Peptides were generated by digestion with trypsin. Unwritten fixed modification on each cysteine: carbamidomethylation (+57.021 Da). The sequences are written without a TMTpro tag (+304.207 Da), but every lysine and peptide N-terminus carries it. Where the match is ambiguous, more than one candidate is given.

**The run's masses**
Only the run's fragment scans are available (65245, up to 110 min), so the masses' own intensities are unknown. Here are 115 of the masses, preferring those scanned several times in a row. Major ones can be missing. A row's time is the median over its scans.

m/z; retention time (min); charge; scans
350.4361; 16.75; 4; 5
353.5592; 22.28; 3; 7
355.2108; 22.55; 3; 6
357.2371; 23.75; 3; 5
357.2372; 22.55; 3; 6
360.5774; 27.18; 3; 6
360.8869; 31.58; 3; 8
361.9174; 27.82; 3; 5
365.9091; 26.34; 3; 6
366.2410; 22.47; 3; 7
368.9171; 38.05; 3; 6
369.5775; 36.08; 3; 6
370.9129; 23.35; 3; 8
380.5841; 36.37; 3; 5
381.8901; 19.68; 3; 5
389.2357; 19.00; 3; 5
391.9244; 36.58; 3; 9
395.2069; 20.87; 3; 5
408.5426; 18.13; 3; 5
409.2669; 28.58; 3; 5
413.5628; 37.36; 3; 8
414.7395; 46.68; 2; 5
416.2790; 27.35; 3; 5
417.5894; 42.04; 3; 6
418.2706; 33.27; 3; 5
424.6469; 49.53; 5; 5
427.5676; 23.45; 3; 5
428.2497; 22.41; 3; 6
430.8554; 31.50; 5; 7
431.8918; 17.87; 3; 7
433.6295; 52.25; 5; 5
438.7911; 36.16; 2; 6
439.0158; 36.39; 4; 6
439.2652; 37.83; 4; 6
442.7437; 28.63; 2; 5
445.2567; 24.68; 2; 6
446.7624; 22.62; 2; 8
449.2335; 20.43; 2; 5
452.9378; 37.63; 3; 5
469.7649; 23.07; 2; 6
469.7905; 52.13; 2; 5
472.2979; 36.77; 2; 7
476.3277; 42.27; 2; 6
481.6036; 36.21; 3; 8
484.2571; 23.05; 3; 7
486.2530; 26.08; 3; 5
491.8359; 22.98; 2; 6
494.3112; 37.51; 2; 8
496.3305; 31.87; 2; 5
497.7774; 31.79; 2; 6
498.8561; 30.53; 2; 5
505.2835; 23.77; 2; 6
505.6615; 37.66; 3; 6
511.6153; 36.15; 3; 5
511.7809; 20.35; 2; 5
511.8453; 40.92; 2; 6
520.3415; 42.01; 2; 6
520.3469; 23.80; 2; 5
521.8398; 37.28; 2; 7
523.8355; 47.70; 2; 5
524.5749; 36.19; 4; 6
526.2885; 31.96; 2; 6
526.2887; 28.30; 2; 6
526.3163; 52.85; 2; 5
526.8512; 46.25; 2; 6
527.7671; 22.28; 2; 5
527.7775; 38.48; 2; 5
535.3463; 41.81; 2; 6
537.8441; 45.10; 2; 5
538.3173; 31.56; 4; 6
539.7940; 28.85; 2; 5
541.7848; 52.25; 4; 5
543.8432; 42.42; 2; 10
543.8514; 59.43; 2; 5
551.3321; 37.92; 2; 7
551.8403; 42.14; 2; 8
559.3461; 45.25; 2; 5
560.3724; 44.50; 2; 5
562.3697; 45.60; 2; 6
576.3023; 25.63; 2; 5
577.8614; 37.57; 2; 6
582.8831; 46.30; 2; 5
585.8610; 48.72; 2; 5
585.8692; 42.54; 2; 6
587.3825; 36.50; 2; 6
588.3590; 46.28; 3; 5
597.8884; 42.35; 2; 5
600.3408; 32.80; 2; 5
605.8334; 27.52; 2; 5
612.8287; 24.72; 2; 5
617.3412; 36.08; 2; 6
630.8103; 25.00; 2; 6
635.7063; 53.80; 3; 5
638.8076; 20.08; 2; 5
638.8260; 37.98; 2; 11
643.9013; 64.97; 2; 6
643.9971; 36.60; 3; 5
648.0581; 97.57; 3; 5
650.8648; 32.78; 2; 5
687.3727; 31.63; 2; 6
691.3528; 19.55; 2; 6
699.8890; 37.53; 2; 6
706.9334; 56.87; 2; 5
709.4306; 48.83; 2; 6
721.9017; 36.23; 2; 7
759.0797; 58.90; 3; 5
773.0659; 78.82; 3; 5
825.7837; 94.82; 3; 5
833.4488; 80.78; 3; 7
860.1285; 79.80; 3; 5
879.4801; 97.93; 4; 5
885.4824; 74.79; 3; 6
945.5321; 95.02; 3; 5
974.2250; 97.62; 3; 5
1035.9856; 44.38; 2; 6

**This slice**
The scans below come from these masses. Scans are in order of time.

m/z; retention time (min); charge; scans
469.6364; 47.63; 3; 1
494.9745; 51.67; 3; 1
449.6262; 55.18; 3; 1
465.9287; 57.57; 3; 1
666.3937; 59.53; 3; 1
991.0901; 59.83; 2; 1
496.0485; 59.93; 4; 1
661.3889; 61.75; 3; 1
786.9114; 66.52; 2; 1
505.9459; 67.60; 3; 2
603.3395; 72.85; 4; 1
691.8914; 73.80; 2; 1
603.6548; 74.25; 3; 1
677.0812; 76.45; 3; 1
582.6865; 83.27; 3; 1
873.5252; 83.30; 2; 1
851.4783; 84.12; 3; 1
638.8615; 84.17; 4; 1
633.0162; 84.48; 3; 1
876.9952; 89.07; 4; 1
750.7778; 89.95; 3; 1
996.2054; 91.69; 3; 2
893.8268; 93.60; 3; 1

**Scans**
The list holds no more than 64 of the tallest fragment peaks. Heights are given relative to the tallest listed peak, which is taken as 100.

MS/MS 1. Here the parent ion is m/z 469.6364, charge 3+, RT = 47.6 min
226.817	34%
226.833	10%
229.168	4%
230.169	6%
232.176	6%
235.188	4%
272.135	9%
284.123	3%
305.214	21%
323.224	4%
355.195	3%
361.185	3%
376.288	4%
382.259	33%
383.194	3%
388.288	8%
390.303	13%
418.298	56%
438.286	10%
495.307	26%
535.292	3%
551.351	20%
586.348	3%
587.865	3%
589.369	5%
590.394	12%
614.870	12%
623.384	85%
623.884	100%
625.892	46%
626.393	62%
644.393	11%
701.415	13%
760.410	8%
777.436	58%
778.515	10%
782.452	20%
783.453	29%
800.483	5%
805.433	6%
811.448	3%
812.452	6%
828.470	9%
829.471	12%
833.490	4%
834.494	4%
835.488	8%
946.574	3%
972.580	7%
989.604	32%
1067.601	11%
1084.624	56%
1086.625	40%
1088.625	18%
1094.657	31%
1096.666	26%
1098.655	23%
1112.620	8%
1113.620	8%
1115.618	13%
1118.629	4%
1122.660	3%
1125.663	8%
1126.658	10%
Top hit: LPEGVKR, probability 45%; or anything else, probability 55%
Identified fragments:
  284.123 int PEG
  305.214 tag ion
  382.259 y4++
  383.194 int PEGV
  390.303 a1+
  418.298 b1+
  495.307 y6++
  590.394 y2-NH3+
  644.393 b3+
  701.415 b4+
  800.483 b5+
  972.580 y6-NH3+
  989.604 y6+

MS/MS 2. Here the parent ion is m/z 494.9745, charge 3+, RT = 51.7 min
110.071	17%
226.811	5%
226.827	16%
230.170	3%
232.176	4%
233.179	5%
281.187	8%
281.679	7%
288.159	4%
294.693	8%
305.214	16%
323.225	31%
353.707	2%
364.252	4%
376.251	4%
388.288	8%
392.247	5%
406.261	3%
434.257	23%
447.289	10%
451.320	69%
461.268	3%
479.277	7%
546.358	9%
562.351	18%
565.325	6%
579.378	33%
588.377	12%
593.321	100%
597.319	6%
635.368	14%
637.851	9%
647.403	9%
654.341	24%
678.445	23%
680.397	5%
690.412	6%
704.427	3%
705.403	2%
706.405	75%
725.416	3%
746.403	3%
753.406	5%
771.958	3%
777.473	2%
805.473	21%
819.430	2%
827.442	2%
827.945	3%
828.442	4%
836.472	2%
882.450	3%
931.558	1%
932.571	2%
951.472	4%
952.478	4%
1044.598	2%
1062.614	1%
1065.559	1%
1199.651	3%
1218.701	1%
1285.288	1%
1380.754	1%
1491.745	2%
Top hit: SSNLVVQK, probability 99%
Identified fragments:
  281.679 y2-NH3++
  305.214 tag ion
  364.252 a1+
  392.247 b1+
  451.320 y1+
  461.268 b2-H2O+
  479.277 b2+
  562.351 y2-NH3+
  565.325 a3+
  579.378 y2+
  593.321 b3+
  678.445 y3+
  706.405 b4+
  777.473 a5+
  805.473 b5+

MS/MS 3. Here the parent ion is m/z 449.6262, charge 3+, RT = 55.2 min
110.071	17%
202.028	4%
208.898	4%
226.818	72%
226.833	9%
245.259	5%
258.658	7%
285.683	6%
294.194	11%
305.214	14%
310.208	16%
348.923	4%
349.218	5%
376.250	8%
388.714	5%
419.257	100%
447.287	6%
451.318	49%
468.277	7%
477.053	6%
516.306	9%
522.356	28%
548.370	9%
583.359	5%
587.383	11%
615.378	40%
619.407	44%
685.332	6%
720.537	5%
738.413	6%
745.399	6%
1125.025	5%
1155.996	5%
Top hit: NPVIPAK, probability 99%
Identified fragments:
  305.214 tag ion
  310.208 y3++
  419.257 b1+
  451.318 y1+
  516.306 b2+
  522.356 y2+
  587.383 a3+
  615.378 b3+
  619.407 y3+

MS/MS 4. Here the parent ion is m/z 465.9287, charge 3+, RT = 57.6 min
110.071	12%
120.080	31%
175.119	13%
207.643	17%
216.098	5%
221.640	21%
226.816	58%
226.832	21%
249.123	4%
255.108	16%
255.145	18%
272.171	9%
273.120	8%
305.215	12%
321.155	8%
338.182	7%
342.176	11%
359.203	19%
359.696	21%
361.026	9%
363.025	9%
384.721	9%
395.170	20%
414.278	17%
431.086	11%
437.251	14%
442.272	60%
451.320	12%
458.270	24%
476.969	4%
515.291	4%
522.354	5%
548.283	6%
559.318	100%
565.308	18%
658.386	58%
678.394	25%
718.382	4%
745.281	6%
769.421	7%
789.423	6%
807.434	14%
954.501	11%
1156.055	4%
Top hit: HFELQVYR, probability 99%
Identified fragments:
  110.071 H immonium
  120.080 F immonium
  175.119 y1+
  221.640 b1++
  305.215 tag ion
  321.155 y2-NH3+
  338.182 y2+
  359.696 b3++
  414.278 a1+
  437.251 y3+
  442.272 b1+
  548.283 y4-NH3+
  565.308 y4+
  678.394 y5+
  718.382 b3+
  789.423 y6-H2O+
  807.434 y6+
  954.501 y7+

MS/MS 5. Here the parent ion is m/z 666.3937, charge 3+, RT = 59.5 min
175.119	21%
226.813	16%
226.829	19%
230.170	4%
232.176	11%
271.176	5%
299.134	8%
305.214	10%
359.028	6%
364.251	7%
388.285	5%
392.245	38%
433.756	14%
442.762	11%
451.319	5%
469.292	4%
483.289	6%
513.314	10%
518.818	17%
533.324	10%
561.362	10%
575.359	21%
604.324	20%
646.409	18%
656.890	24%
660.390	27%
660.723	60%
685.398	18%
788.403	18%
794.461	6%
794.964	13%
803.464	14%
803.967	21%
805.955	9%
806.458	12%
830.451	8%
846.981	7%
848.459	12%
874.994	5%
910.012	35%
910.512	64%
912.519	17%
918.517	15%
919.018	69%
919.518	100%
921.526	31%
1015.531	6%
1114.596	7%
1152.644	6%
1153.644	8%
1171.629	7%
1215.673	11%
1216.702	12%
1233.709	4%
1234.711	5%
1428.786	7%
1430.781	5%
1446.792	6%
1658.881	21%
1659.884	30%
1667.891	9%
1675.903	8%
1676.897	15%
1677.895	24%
Top hit: SPDKIYP(+15.99)GQVLR, probability 70%; or anything else, probability 30%
Identified fragments:
  175.119 y1+
  271.176 y2-NH3+
  299.134 int P(+15.99)GQ
  305.214 tag ion
  364.251 a1+
  392.245 b1+
  518.818 b4++
  575.359 b5++
  604.324 b3+
  656.890 b6++
  660.390 precursor-H2O+++
  660.723 precursor-NH3+++
  685.398 y6+
  794.461 y11-H2O++
  803.464 y11++
  803.967 y11++ 13C
  805.955 b9++
  806.458 b9++ 13C
  846.981 b10-NH3++
  848.459 y7+

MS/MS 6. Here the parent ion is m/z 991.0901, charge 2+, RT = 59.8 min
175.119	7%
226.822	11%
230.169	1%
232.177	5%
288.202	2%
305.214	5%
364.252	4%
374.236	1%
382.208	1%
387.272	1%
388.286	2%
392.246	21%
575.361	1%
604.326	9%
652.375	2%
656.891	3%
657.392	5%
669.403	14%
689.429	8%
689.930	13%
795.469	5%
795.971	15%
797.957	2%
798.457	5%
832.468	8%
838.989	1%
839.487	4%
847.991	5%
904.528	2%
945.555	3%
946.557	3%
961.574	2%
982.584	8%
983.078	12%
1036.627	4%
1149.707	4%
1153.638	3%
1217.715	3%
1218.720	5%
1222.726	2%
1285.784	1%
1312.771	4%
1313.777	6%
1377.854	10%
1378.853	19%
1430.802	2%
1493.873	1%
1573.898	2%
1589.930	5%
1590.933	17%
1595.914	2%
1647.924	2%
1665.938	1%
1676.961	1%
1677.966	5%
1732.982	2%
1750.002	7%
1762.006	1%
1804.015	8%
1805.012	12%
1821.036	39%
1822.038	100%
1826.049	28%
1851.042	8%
Top hit: SPDKIYPGQVLR, probability 99%
Identified fragments:
  175.119 y1+
  288.202 y2+
  305.214 tag ion
  364.252 a1+
  382.208 int PGQV
  387.272 y3+
  392.246 b1+
  604.326 b3+
  652.375 y6-NH3+
  656.891 b6++
  669.403 y6+
  689.429 y9++
  689.930 y9++ 13C
  795.469 y11++
  797.957 b9++
  832.468 y7+
  945.555 y8+
  946.557 y8+ 13C
  982.584 precursor-NH3++
  983.078 precursor-NH3++ 13C
  1036.627 b4+
  1149.707 b5+
  1312.771 b6+
  1313.777 b6+ 13C
  1377.854 y9+
  1589.930 y11+
  1676.961 b10-NH3+

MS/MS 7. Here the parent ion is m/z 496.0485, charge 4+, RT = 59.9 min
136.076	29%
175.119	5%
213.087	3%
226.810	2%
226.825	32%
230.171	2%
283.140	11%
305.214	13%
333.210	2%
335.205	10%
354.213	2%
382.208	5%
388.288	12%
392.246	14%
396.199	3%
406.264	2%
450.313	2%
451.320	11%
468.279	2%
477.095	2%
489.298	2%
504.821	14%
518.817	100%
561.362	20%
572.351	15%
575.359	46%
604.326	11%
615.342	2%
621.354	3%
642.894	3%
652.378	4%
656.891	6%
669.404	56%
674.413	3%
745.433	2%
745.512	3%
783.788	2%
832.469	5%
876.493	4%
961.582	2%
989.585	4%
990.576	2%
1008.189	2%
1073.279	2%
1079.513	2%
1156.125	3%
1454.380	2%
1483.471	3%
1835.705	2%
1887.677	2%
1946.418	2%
Same neutral mass as scan 6, at another charge and at about the same time. Shared peaks include that scan's b1+, b3+, b6++, y1+, y6+ and y7+.
Top hit: SPDKIYPGQVLR, probability 99%
Identified fragments:
  136.076 Y immonium
  175.119 y1+
  213.087 int PD
  283.140 int PGQ
  305.214 tag ion
  335.205 y6++
  382.208 int PGQV
  392.246 b1+
  489.298 b2+
  518.817 b4++
  572.351 y5+
  575.359 b5++
  604.326 b3+
  652.378 y6-NH3+
  656.891 b6++
  669.404 y6+
  832.469 y7+

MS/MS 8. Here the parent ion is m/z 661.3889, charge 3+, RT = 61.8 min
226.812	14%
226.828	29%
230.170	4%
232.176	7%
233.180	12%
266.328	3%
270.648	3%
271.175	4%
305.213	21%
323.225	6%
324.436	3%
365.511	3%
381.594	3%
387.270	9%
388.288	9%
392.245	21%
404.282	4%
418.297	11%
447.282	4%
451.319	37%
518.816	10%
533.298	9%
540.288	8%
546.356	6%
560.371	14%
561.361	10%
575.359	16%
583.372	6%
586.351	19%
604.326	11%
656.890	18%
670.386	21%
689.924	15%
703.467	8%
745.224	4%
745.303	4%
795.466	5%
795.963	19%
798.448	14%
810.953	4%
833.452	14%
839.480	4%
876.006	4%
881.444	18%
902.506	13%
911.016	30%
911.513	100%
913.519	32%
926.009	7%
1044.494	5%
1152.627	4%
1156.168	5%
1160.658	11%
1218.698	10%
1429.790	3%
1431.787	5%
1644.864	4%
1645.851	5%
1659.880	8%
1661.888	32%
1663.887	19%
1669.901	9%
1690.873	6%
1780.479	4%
Against scan 6, this peptide measures about 0.98 Da heavier. Shared peaks include that scan's b1+, b3+, b6++ and y3+. Moved by the same mass, divided by the ion's charge: scan 6's b9++ to 798.448, y6+ to 670.386, y7+ to 833.452, y9++ to 689.924, y11++ to 795.963.
Top hit: SPDKIYPGQ(+0.98)VLR, probability 95%
Identified fragments:
  271.175 y2-NH3+
  305.213 tag ion
  387.270 y3+
  392.245 b1+
  518.816 b4++
  575.359 b5++
  604.326 b3+
  656.890 b6++
  670.386 y6+
  689.924 y9++
  795.963 y11++
  798.448 b9++
  833.452 y7+

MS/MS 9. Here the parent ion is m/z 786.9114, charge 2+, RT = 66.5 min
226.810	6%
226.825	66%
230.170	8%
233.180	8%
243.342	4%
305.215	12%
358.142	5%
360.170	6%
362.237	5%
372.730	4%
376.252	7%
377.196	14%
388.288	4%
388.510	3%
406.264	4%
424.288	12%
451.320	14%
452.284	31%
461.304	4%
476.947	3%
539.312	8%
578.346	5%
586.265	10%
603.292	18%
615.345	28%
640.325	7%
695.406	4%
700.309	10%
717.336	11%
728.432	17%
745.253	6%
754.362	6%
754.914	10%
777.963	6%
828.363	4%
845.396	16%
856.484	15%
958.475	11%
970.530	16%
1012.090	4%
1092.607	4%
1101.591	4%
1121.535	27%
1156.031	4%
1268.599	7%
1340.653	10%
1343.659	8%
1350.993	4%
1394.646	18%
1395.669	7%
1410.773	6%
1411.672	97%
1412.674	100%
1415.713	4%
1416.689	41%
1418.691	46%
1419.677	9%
Top hit: FYIQNPEMAR, probability 99%
Identified fragments:
  305.215 tag ion
  358.142 int PEM
  360.170 y3-NH3+
  377.196 y3+
  424.288 a1+
  452.284 b1+
  586.265 y5-NH3+
  603.292 y5+
  615.345 b2+
  700.309 y6-NH3+
  717.336 y6+
  728.432 b3+
  828.363 y7-NH3+
  845.396 y7+
  856.484 b4+
  958.475 y8+
  970.530 b5+
  1121.535 y9+

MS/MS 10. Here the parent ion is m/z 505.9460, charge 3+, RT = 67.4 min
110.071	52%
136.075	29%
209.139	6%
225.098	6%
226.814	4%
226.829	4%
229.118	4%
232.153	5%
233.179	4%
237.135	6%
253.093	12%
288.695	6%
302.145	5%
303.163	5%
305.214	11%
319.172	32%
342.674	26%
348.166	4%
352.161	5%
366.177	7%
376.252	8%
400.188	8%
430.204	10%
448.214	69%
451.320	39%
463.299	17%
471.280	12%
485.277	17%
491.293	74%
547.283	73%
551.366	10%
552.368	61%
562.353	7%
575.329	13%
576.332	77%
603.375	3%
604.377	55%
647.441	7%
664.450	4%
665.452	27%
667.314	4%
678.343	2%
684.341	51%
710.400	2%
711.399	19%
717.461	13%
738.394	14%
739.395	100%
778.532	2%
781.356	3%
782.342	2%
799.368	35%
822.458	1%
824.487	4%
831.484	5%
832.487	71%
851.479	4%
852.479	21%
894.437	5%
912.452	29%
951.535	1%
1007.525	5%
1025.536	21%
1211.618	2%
Top hit: WILDHVEGSR, probability 99%
Identified fragments:
  110.071 H immonium
  209.139 int HV-CO
  225.098 int DH-CO
  229.118 int LD
  237.135 int HV
  253.093 int DH
  302.145 y3-NH3+
  305.214 tag ion
  319.172 y3+
  342.674 y6++
  352.161 int DHV
  366.177 int LDH
  400.188 y7++
  430.204 y4-H2O+
  448.214 y4+
  463.299 a1+
  485.277 b5++
  491.293 b1+
  547.283 y5+
  604.377 b2+
  667.314 y6-NH3+
  684.341 y6+
  717.461 b3+
  781.356 y7-H2O+
  782.342 y7-NH3+
  799.368 y7+
  832.487 b4+
  894.437 y8-H2O+
  912.452 y8+
  951.535 b5-H2O+
  1007.525 y9-H2O+
  1025.536 y9+

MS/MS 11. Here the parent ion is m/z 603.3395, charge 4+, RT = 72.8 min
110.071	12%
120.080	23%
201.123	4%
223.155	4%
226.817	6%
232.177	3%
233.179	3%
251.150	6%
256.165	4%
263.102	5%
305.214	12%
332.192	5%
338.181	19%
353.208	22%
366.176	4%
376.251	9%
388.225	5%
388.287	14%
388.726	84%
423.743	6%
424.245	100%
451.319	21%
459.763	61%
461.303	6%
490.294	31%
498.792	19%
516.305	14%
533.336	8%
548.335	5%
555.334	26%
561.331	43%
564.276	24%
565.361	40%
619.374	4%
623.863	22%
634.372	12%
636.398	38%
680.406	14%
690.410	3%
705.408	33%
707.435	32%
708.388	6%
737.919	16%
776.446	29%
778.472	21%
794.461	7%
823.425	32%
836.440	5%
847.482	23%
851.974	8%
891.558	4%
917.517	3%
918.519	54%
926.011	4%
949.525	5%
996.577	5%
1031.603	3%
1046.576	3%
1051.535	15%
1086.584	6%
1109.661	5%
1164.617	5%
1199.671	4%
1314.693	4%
Top hit: ANAFDIDLHIKPEYR, probability 99%
Identified fragments:
  110.071 H immonium
  120.080 F immonium
  305.214 tag ion
  338.181 y2+
  366.176 int DLH
  376.251 b1+
  490.294 b2+
  498.792 y5++
  533.336 a3+
  555.334 y6++
  561.331 b3+
  564.276 y4+
  623.863 y7++
  680.406 y8++
  737.919 y9++
  794.461 y10++
  823.425 b5+
  851.974 y11++
  996.577 y5+
  1051.535 b7+
  1109.661 y6+
  1164.617 b8+

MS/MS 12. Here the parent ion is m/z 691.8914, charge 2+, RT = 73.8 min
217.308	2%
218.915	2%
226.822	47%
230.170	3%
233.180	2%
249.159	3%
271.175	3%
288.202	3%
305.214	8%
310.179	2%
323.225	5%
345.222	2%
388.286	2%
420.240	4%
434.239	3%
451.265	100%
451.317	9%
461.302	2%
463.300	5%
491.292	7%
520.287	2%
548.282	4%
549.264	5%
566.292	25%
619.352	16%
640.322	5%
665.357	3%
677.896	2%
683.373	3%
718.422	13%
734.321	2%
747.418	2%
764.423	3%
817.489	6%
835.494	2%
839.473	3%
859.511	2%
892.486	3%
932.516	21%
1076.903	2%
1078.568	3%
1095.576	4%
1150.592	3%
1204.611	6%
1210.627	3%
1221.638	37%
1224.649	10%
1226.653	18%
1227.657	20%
Top hit: WQVVN(+0.98)YIR, probability 99%
Identified fragments:
  271.175 y2-NH3+
  288.202 y2+
  305.214 tag ion
  434.239 y3-NH3+
  451.265 y3+
  463.300 a1+
  491.292 b1+
  548.282 y4-H2O+
  549.264 y4-NH3+
  566.292 y4+
  619.352 b2+
  665.357 y5+
  683.373 precursor-NH3++
  718.422 b3+
  764.423 y6+
  817.489 b4+
  892.486 y7+
  932.516 b5+
  1095.576 b6+

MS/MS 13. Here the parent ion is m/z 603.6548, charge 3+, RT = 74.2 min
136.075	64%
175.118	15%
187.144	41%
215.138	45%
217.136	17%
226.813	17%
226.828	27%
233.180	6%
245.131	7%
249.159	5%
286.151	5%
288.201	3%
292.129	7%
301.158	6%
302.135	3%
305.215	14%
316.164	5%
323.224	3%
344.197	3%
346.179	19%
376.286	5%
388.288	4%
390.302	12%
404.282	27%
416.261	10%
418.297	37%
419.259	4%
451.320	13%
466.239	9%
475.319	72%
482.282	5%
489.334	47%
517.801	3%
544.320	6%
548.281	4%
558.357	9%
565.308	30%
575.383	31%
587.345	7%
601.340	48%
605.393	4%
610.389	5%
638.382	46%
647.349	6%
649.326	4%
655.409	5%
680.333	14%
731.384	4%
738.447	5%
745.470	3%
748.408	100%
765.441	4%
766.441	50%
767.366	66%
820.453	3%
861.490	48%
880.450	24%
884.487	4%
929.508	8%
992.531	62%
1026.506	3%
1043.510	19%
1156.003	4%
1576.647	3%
Top hit: VAYQYLSDVYQR, probability 99%
Identified fragments:
  136.075 Y immonium
  175.118 y1+
  286.151 y2-NH3+
  302.135 int SDV
  305.215 tag ion
  376.286 a1+
  404.282 b1+
  466.239 y3+
  475.319 b2+
  548.281 y4-NH3+
  565.308 y4+
  610.389 a3+
  638.382 b3+
  680.333 y5+
  738.447 a4+
  766.441 b4+
  767.366 y6+
  880.450 y7+
  929.508 b5+
  1043.510 y8+

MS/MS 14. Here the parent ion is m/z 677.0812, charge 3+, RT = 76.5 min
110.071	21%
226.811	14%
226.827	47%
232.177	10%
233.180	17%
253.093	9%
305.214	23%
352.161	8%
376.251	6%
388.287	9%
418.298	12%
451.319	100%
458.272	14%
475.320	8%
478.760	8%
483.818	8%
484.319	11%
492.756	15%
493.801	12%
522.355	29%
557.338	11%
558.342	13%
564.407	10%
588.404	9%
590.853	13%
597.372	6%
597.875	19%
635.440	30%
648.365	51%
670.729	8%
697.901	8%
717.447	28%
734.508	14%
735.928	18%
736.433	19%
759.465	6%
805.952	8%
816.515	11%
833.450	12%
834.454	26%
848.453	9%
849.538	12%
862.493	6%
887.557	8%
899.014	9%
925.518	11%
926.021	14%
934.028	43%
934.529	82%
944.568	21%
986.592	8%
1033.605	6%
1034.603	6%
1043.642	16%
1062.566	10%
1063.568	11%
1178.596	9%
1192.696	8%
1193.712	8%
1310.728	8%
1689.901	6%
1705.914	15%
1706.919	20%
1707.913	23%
Top hit: AVLEVAGVHN(+0.98)VLAK, probability 99%
Identified fragments:
  110.071 H immonium
  305.214 tag ion
  352.161 int VHN(+0.98)
  376.251 b1+
  451.319 y1+
  475.320 b2+
  493.801 y6++
  522.355 y2+
  588.404 b3+
  590.853 b9++
  635.440 y3+
  648.365 b10++
  697.901 b11++
  717.447 b4+
  734.508 y4+
  816.515 b5+
  849.538 y5+
  887.557 b6+
  944.568 b7+
  986.592 y6+
  1043.642 b8+

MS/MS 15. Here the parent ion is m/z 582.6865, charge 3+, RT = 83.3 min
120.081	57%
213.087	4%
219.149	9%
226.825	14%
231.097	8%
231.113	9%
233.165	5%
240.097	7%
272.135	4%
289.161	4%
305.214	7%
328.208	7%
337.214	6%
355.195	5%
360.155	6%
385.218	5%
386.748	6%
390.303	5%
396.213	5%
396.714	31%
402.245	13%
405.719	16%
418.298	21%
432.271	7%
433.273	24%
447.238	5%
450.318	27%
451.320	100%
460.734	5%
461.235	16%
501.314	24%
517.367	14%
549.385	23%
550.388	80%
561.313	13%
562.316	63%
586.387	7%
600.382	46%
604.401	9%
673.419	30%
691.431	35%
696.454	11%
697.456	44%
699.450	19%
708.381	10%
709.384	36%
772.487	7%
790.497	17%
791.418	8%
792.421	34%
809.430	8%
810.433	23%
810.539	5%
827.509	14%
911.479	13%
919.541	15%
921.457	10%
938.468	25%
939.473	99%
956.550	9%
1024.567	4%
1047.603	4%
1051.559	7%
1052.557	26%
Top hit: IVSSVEQVVVLNR, probability 99%
Identified fragments:
  272.135 y2-NH3+
  289.161 y2+
  305.214 tag ion
  385.218 y3-NH3+
  390.303 a1+
  402.245 y3+
  418.298 b1+
  501.314 y4+
  517.367 b2+
  586.387 b3-H2O+
  600.382 y5+
  604.401 b3+
  673.419 b4-H2O+
  691.431 b4+
  699.450 y6+
  772.487 b5-H2O+
  790.497 b5+
  827.509 y7+
  919.541 b6+
  956.550 y8+
  1047.603 b7+
Probable second peptide in the scan: QEFTELFVK (3+), giving y1+ 451.320, y2+ 550.388, b2+ 562.316, y3+ 697.456, b3+ 709.384, b4+ 810.433, y4+ 810.539, b5+ 939.473, b6+ 1052.557

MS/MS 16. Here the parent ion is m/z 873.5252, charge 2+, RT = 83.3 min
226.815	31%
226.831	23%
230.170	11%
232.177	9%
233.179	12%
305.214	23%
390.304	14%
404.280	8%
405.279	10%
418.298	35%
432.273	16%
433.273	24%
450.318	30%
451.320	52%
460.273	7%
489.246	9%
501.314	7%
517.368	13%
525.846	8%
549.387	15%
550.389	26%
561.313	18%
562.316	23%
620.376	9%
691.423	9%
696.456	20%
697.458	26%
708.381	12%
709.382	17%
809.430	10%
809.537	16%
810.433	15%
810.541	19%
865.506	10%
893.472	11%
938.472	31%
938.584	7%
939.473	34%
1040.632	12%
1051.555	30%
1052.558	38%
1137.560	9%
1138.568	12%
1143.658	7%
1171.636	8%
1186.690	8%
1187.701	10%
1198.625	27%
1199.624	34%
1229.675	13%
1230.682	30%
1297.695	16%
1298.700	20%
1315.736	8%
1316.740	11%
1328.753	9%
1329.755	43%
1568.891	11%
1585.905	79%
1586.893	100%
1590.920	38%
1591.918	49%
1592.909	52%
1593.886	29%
Same neutral mass as scan 15, at another charge and at about the same time. Shared peaks include scan 15's b1+, b2+, b4+ and y4+.
Top hit: IVSSVEQVVVLNR, probability 90%
Identified fragments:
  305.214 tag ion
  390.304 a1+
  418.298 b1+
  501.314 y4+
  517.368 b2+
  691.423 b4+
  1229.675 y11+
  1328.753 y12+

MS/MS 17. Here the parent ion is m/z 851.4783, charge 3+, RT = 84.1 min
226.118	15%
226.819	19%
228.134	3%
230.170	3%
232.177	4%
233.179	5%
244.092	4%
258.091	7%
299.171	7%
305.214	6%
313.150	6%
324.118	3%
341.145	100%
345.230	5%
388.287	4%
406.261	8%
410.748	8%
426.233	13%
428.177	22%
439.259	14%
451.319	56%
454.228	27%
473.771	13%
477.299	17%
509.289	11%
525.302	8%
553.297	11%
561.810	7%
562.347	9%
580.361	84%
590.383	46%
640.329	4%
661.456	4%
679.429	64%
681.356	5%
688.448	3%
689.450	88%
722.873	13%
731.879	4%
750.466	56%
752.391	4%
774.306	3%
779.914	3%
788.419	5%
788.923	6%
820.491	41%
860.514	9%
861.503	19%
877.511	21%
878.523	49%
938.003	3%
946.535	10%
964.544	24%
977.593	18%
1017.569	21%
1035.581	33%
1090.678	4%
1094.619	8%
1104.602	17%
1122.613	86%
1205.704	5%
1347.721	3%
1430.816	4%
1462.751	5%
Top hit: TALVMGSASPQDLVQAVEK, probability 99%
Identified fragments:
  226.118 int PQ
  228.134 int VQ
  244.092 int QD
  299.171 int VQA
  305.214 tag ion
  313.150 int SPQ
  341.145 int PQD
  406.261 b1+
  428.177 int SPQD
  451.319 y1+
  454.228 int PQDL
  477.299 b2+
  553.297 int PQDLV
  562.347 y2-H2O+
  580.361 y2+
  590.383 b3+
  661.456 a4+
  679.429 y3+
  681.356 int PQDLVQ
  689.450 b4+
  750.466 y4+
  820.491 b5+
  860.514 y5-H2O+
  861.503 y5-NH3+
  877.511 b6+
  878.523 y5+
  946.535 b7-H2O+
  964.544 b7+
  977.593 y6+
  1017.569 b8-H2O+
  1035.581 b8+
  1090.678 y7+
  1094.619 a9+
  1104.602 b9-H2O+
  1122.613 b9+
  1205.704 y8+
  1347.721 b11+
  1430.816 y10+
  1462.751 b12+

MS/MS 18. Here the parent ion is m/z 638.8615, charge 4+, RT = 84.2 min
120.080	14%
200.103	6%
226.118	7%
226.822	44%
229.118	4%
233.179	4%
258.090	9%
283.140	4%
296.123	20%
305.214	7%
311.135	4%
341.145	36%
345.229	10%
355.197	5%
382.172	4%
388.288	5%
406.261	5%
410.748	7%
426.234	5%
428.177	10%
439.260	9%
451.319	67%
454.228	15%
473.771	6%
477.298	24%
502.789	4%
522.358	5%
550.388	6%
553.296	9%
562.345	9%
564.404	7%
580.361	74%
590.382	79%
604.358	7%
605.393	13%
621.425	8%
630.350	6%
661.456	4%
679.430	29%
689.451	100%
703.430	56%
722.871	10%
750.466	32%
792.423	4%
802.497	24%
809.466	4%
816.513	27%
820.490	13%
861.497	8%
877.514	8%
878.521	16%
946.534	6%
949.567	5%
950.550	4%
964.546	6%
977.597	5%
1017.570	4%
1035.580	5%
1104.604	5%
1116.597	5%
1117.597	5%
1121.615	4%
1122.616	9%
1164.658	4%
The same neutral mass as scan 17, at another charge and at about the same time. Shared peaks include that scan's b8+, b9+, y1+, y2+, y3+, y4+, y5+ and y6+.
Top hit: TALVMGSASPQDLVQAVEK, probability 99%
Identified fragments:
  200.103 int QA
  226.118 int PQ
  229.118 int DL
  305.214 tag ion
  341.145 int PQD
  406.261 b1+
  428.177 int SPQD
  451.319 y1+
  454.228 int PQDL
  477.298 b2+
  553.296 int PQDLV
  580.361 y2+
  590.382 b3+
  661.456 a4+
  679.430 y3+
  689.451 b4+
  750.466 y4+
  820.490 b5+
  861.497 y5-NH3+
  877.514 b6+
  878.521 y5+
  946.534 b7-H2O+
  964.546 b7+
  977.597 y6+
  1017.570 b8-H2O+
  1035.580 b8+
  1104.604 b9-H2O+
  1122.616 b9+

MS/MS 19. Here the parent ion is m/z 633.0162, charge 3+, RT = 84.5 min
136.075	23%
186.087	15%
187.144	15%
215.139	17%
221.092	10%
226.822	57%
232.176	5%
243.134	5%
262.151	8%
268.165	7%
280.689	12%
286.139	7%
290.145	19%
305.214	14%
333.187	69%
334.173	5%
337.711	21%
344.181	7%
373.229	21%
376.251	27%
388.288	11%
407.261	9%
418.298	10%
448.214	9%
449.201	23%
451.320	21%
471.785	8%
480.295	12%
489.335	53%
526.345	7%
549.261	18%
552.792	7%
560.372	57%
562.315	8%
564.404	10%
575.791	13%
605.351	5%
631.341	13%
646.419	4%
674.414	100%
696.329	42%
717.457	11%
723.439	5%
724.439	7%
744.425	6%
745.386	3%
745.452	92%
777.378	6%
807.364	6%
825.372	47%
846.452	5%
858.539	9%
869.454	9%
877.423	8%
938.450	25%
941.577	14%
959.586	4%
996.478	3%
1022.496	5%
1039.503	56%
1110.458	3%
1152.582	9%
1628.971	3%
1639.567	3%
Top hit: AIANAITLEFTDGTR, probability 99%
Identified fragments:
  186.087 int AN
  187.144 int IT-CO
  215.139 int IT
  243.134 int LE
  305.214 tag ion
  333.187 y3+
  344.181 int TLE
  376.251 b1+
  448.214 y4+
  489.335 b2+
  549.261 y5+
  560.372 b3+
  646.419 a4+
  674.414 b4+
  696.329 y6+
  717.457 a5+
  745.452 b5+
  807.364 y7-H2O+
  825.372 y7+
  858.539 b6+
  938.450 y8+
  941.577 b7-H2O+
  959.586 b7+
  1039.503 y9+
  1152.582 y10+

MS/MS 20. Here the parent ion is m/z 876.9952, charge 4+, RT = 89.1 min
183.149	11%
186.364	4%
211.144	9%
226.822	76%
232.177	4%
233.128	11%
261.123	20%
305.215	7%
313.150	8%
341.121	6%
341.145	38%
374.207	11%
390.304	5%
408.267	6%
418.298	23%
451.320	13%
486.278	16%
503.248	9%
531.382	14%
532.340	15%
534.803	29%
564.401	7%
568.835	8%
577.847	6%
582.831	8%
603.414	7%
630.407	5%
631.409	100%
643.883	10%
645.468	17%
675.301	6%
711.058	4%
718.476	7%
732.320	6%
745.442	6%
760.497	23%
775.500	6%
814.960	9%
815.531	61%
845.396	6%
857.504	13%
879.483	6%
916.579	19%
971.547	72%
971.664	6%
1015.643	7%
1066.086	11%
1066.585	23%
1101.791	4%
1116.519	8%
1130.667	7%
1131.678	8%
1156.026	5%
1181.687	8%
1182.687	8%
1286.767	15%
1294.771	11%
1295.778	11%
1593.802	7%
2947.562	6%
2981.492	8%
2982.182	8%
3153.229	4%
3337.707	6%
Top hit: no peptide assigned

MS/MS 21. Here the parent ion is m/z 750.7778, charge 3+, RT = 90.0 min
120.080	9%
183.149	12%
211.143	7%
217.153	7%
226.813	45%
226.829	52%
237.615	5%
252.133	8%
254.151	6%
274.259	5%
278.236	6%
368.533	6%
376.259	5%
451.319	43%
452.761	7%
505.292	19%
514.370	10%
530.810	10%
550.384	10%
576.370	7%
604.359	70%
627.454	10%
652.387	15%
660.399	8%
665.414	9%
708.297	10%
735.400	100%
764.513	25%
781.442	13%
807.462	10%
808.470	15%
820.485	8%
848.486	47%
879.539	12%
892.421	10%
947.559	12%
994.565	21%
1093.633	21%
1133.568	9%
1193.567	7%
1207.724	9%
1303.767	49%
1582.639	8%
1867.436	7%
Top hit: EAVMIVPIVDDHLILIR, probability 99%
Identified fragments:
  183.149 int PI-CO
  211.143 int PI
  505.292 b2+
  514.370 y4+
  576.370 a3+
  604.359 b3+
  627.454 y5+
  652.387 y11++
  735.400 b4+
  764.513 y6+
  820.485 a5+
  848.486 b5+
  879.539 y7+
  947.559 b6+
  994.565 y8+
  1093.633 y9+
  1303.767 y11+

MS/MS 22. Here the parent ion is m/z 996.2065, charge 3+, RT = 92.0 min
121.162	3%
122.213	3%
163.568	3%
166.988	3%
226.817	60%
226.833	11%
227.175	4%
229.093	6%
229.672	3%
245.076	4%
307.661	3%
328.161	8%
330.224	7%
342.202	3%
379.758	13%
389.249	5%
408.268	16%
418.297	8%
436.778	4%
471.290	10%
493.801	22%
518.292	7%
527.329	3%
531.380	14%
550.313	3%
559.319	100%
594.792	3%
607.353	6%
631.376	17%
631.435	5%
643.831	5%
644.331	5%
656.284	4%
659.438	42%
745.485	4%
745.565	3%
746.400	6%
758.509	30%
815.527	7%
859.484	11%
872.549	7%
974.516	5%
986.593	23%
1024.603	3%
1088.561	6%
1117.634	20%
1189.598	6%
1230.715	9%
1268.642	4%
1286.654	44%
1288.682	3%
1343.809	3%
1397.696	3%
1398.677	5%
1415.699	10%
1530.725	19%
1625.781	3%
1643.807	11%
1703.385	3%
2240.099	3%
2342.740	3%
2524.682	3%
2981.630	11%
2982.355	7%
Top hit: LLQVGGNMLLLDEPTNDLDIETLR, probability 99%
Identified fragments:
  227.175 int LL
  229.093 int GGN
  245.076 int DE
  328.161 int VGGN
  342.202 int LLD
  389.249 y3+
  418.297 b1+
  518.292 y4+
  531.380 b2+
  631.376 y5+
  643.831 y11++
  644.331 y11++ 13C
  656.284 int PTNDLD
  659.438 b3+
  746.400 y6+
  758.509 b4+
  815.527 b5+
  859.484 y7+
  872.549 b6+
  974.516 y8+
  986.593 b7+
  1088.561 y9+
  1117.634 b8+
  1189.598 y10+
  1230.715 b9+
  1268.642 y11-H2O+
  1286.654 y11+
  1343.809 b10+
  1397.696 y12-H2O+
  1398.677 y12-NH3+
  1415.699 y12+
  1530.725 y13+
  1625.781 y14-H2O+
  1643.807 y14+

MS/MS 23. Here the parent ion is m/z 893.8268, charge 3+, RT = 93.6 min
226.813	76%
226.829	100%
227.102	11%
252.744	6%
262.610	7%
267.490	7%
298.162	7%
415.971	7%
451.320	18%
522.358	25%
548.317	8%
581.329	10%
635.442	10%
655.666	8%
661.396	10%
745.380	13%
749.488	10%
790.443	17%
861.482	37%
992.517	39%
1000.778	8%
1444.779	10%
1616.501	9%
Top hit: GWIEAMPELIQQTENLAK, probability 99%
Identified fragments:
  227.102 int PE
  451.320 y1+
  522.358 y2+
  548.317 b2+
  581.329 int PELIQ
  635.442 y3+
  661.396 b3+
  749.488 y4+
  790.443 b4+
  861.482 b5+
  992.517 b6+
  1444.779 b10+

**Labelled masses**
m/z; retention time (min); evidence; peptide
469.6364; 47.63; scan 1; LPEGVKR (only a guess)
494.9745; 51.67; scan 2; SSNLVVQK
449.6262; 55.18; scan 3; NPVIPAK
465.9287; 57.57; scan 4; HFELQVYR
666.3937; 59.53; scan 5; SPDKIYP(+15.99)GQVLR (uncertain)
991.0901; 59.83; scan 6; SPDKIYPGQVLR
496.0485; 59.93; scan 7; SPDKIYPGQVLR
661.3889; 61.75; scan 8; SPDKIYPGQ(+0.98)VLR
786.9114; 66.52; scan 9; FYIQNPEMAR
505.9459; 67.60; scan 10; WILDHVEGSR
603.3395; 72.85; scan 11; ANAFDIDLHIKPEYR
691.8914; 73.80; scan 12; WQVVN(+0.98)YIR
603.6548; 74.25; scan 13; VAYQYLSDVYQR
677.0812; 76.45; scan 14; AVLEVAGVHN(+0.98)VLAK
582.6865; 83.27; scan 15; IVSSVEQVVVLNR
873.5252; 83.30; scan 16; IVSSVEQVVVLNR
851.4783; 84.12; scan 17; TALVMGSASPQDLVQAVEK
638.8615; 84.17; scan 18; TALVMGSASPQDLVQAVEK
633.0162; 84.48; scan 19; AIANAITLEFTDGTR
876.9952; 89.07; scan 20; not assigned
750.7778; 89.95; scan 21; EAVMIVPIVDDHLILIR
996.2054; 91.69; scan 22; LLQVGGNMLLLDEPTNDLDIETLR
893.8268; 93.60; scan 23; GWIEAMPELIQQTENLAK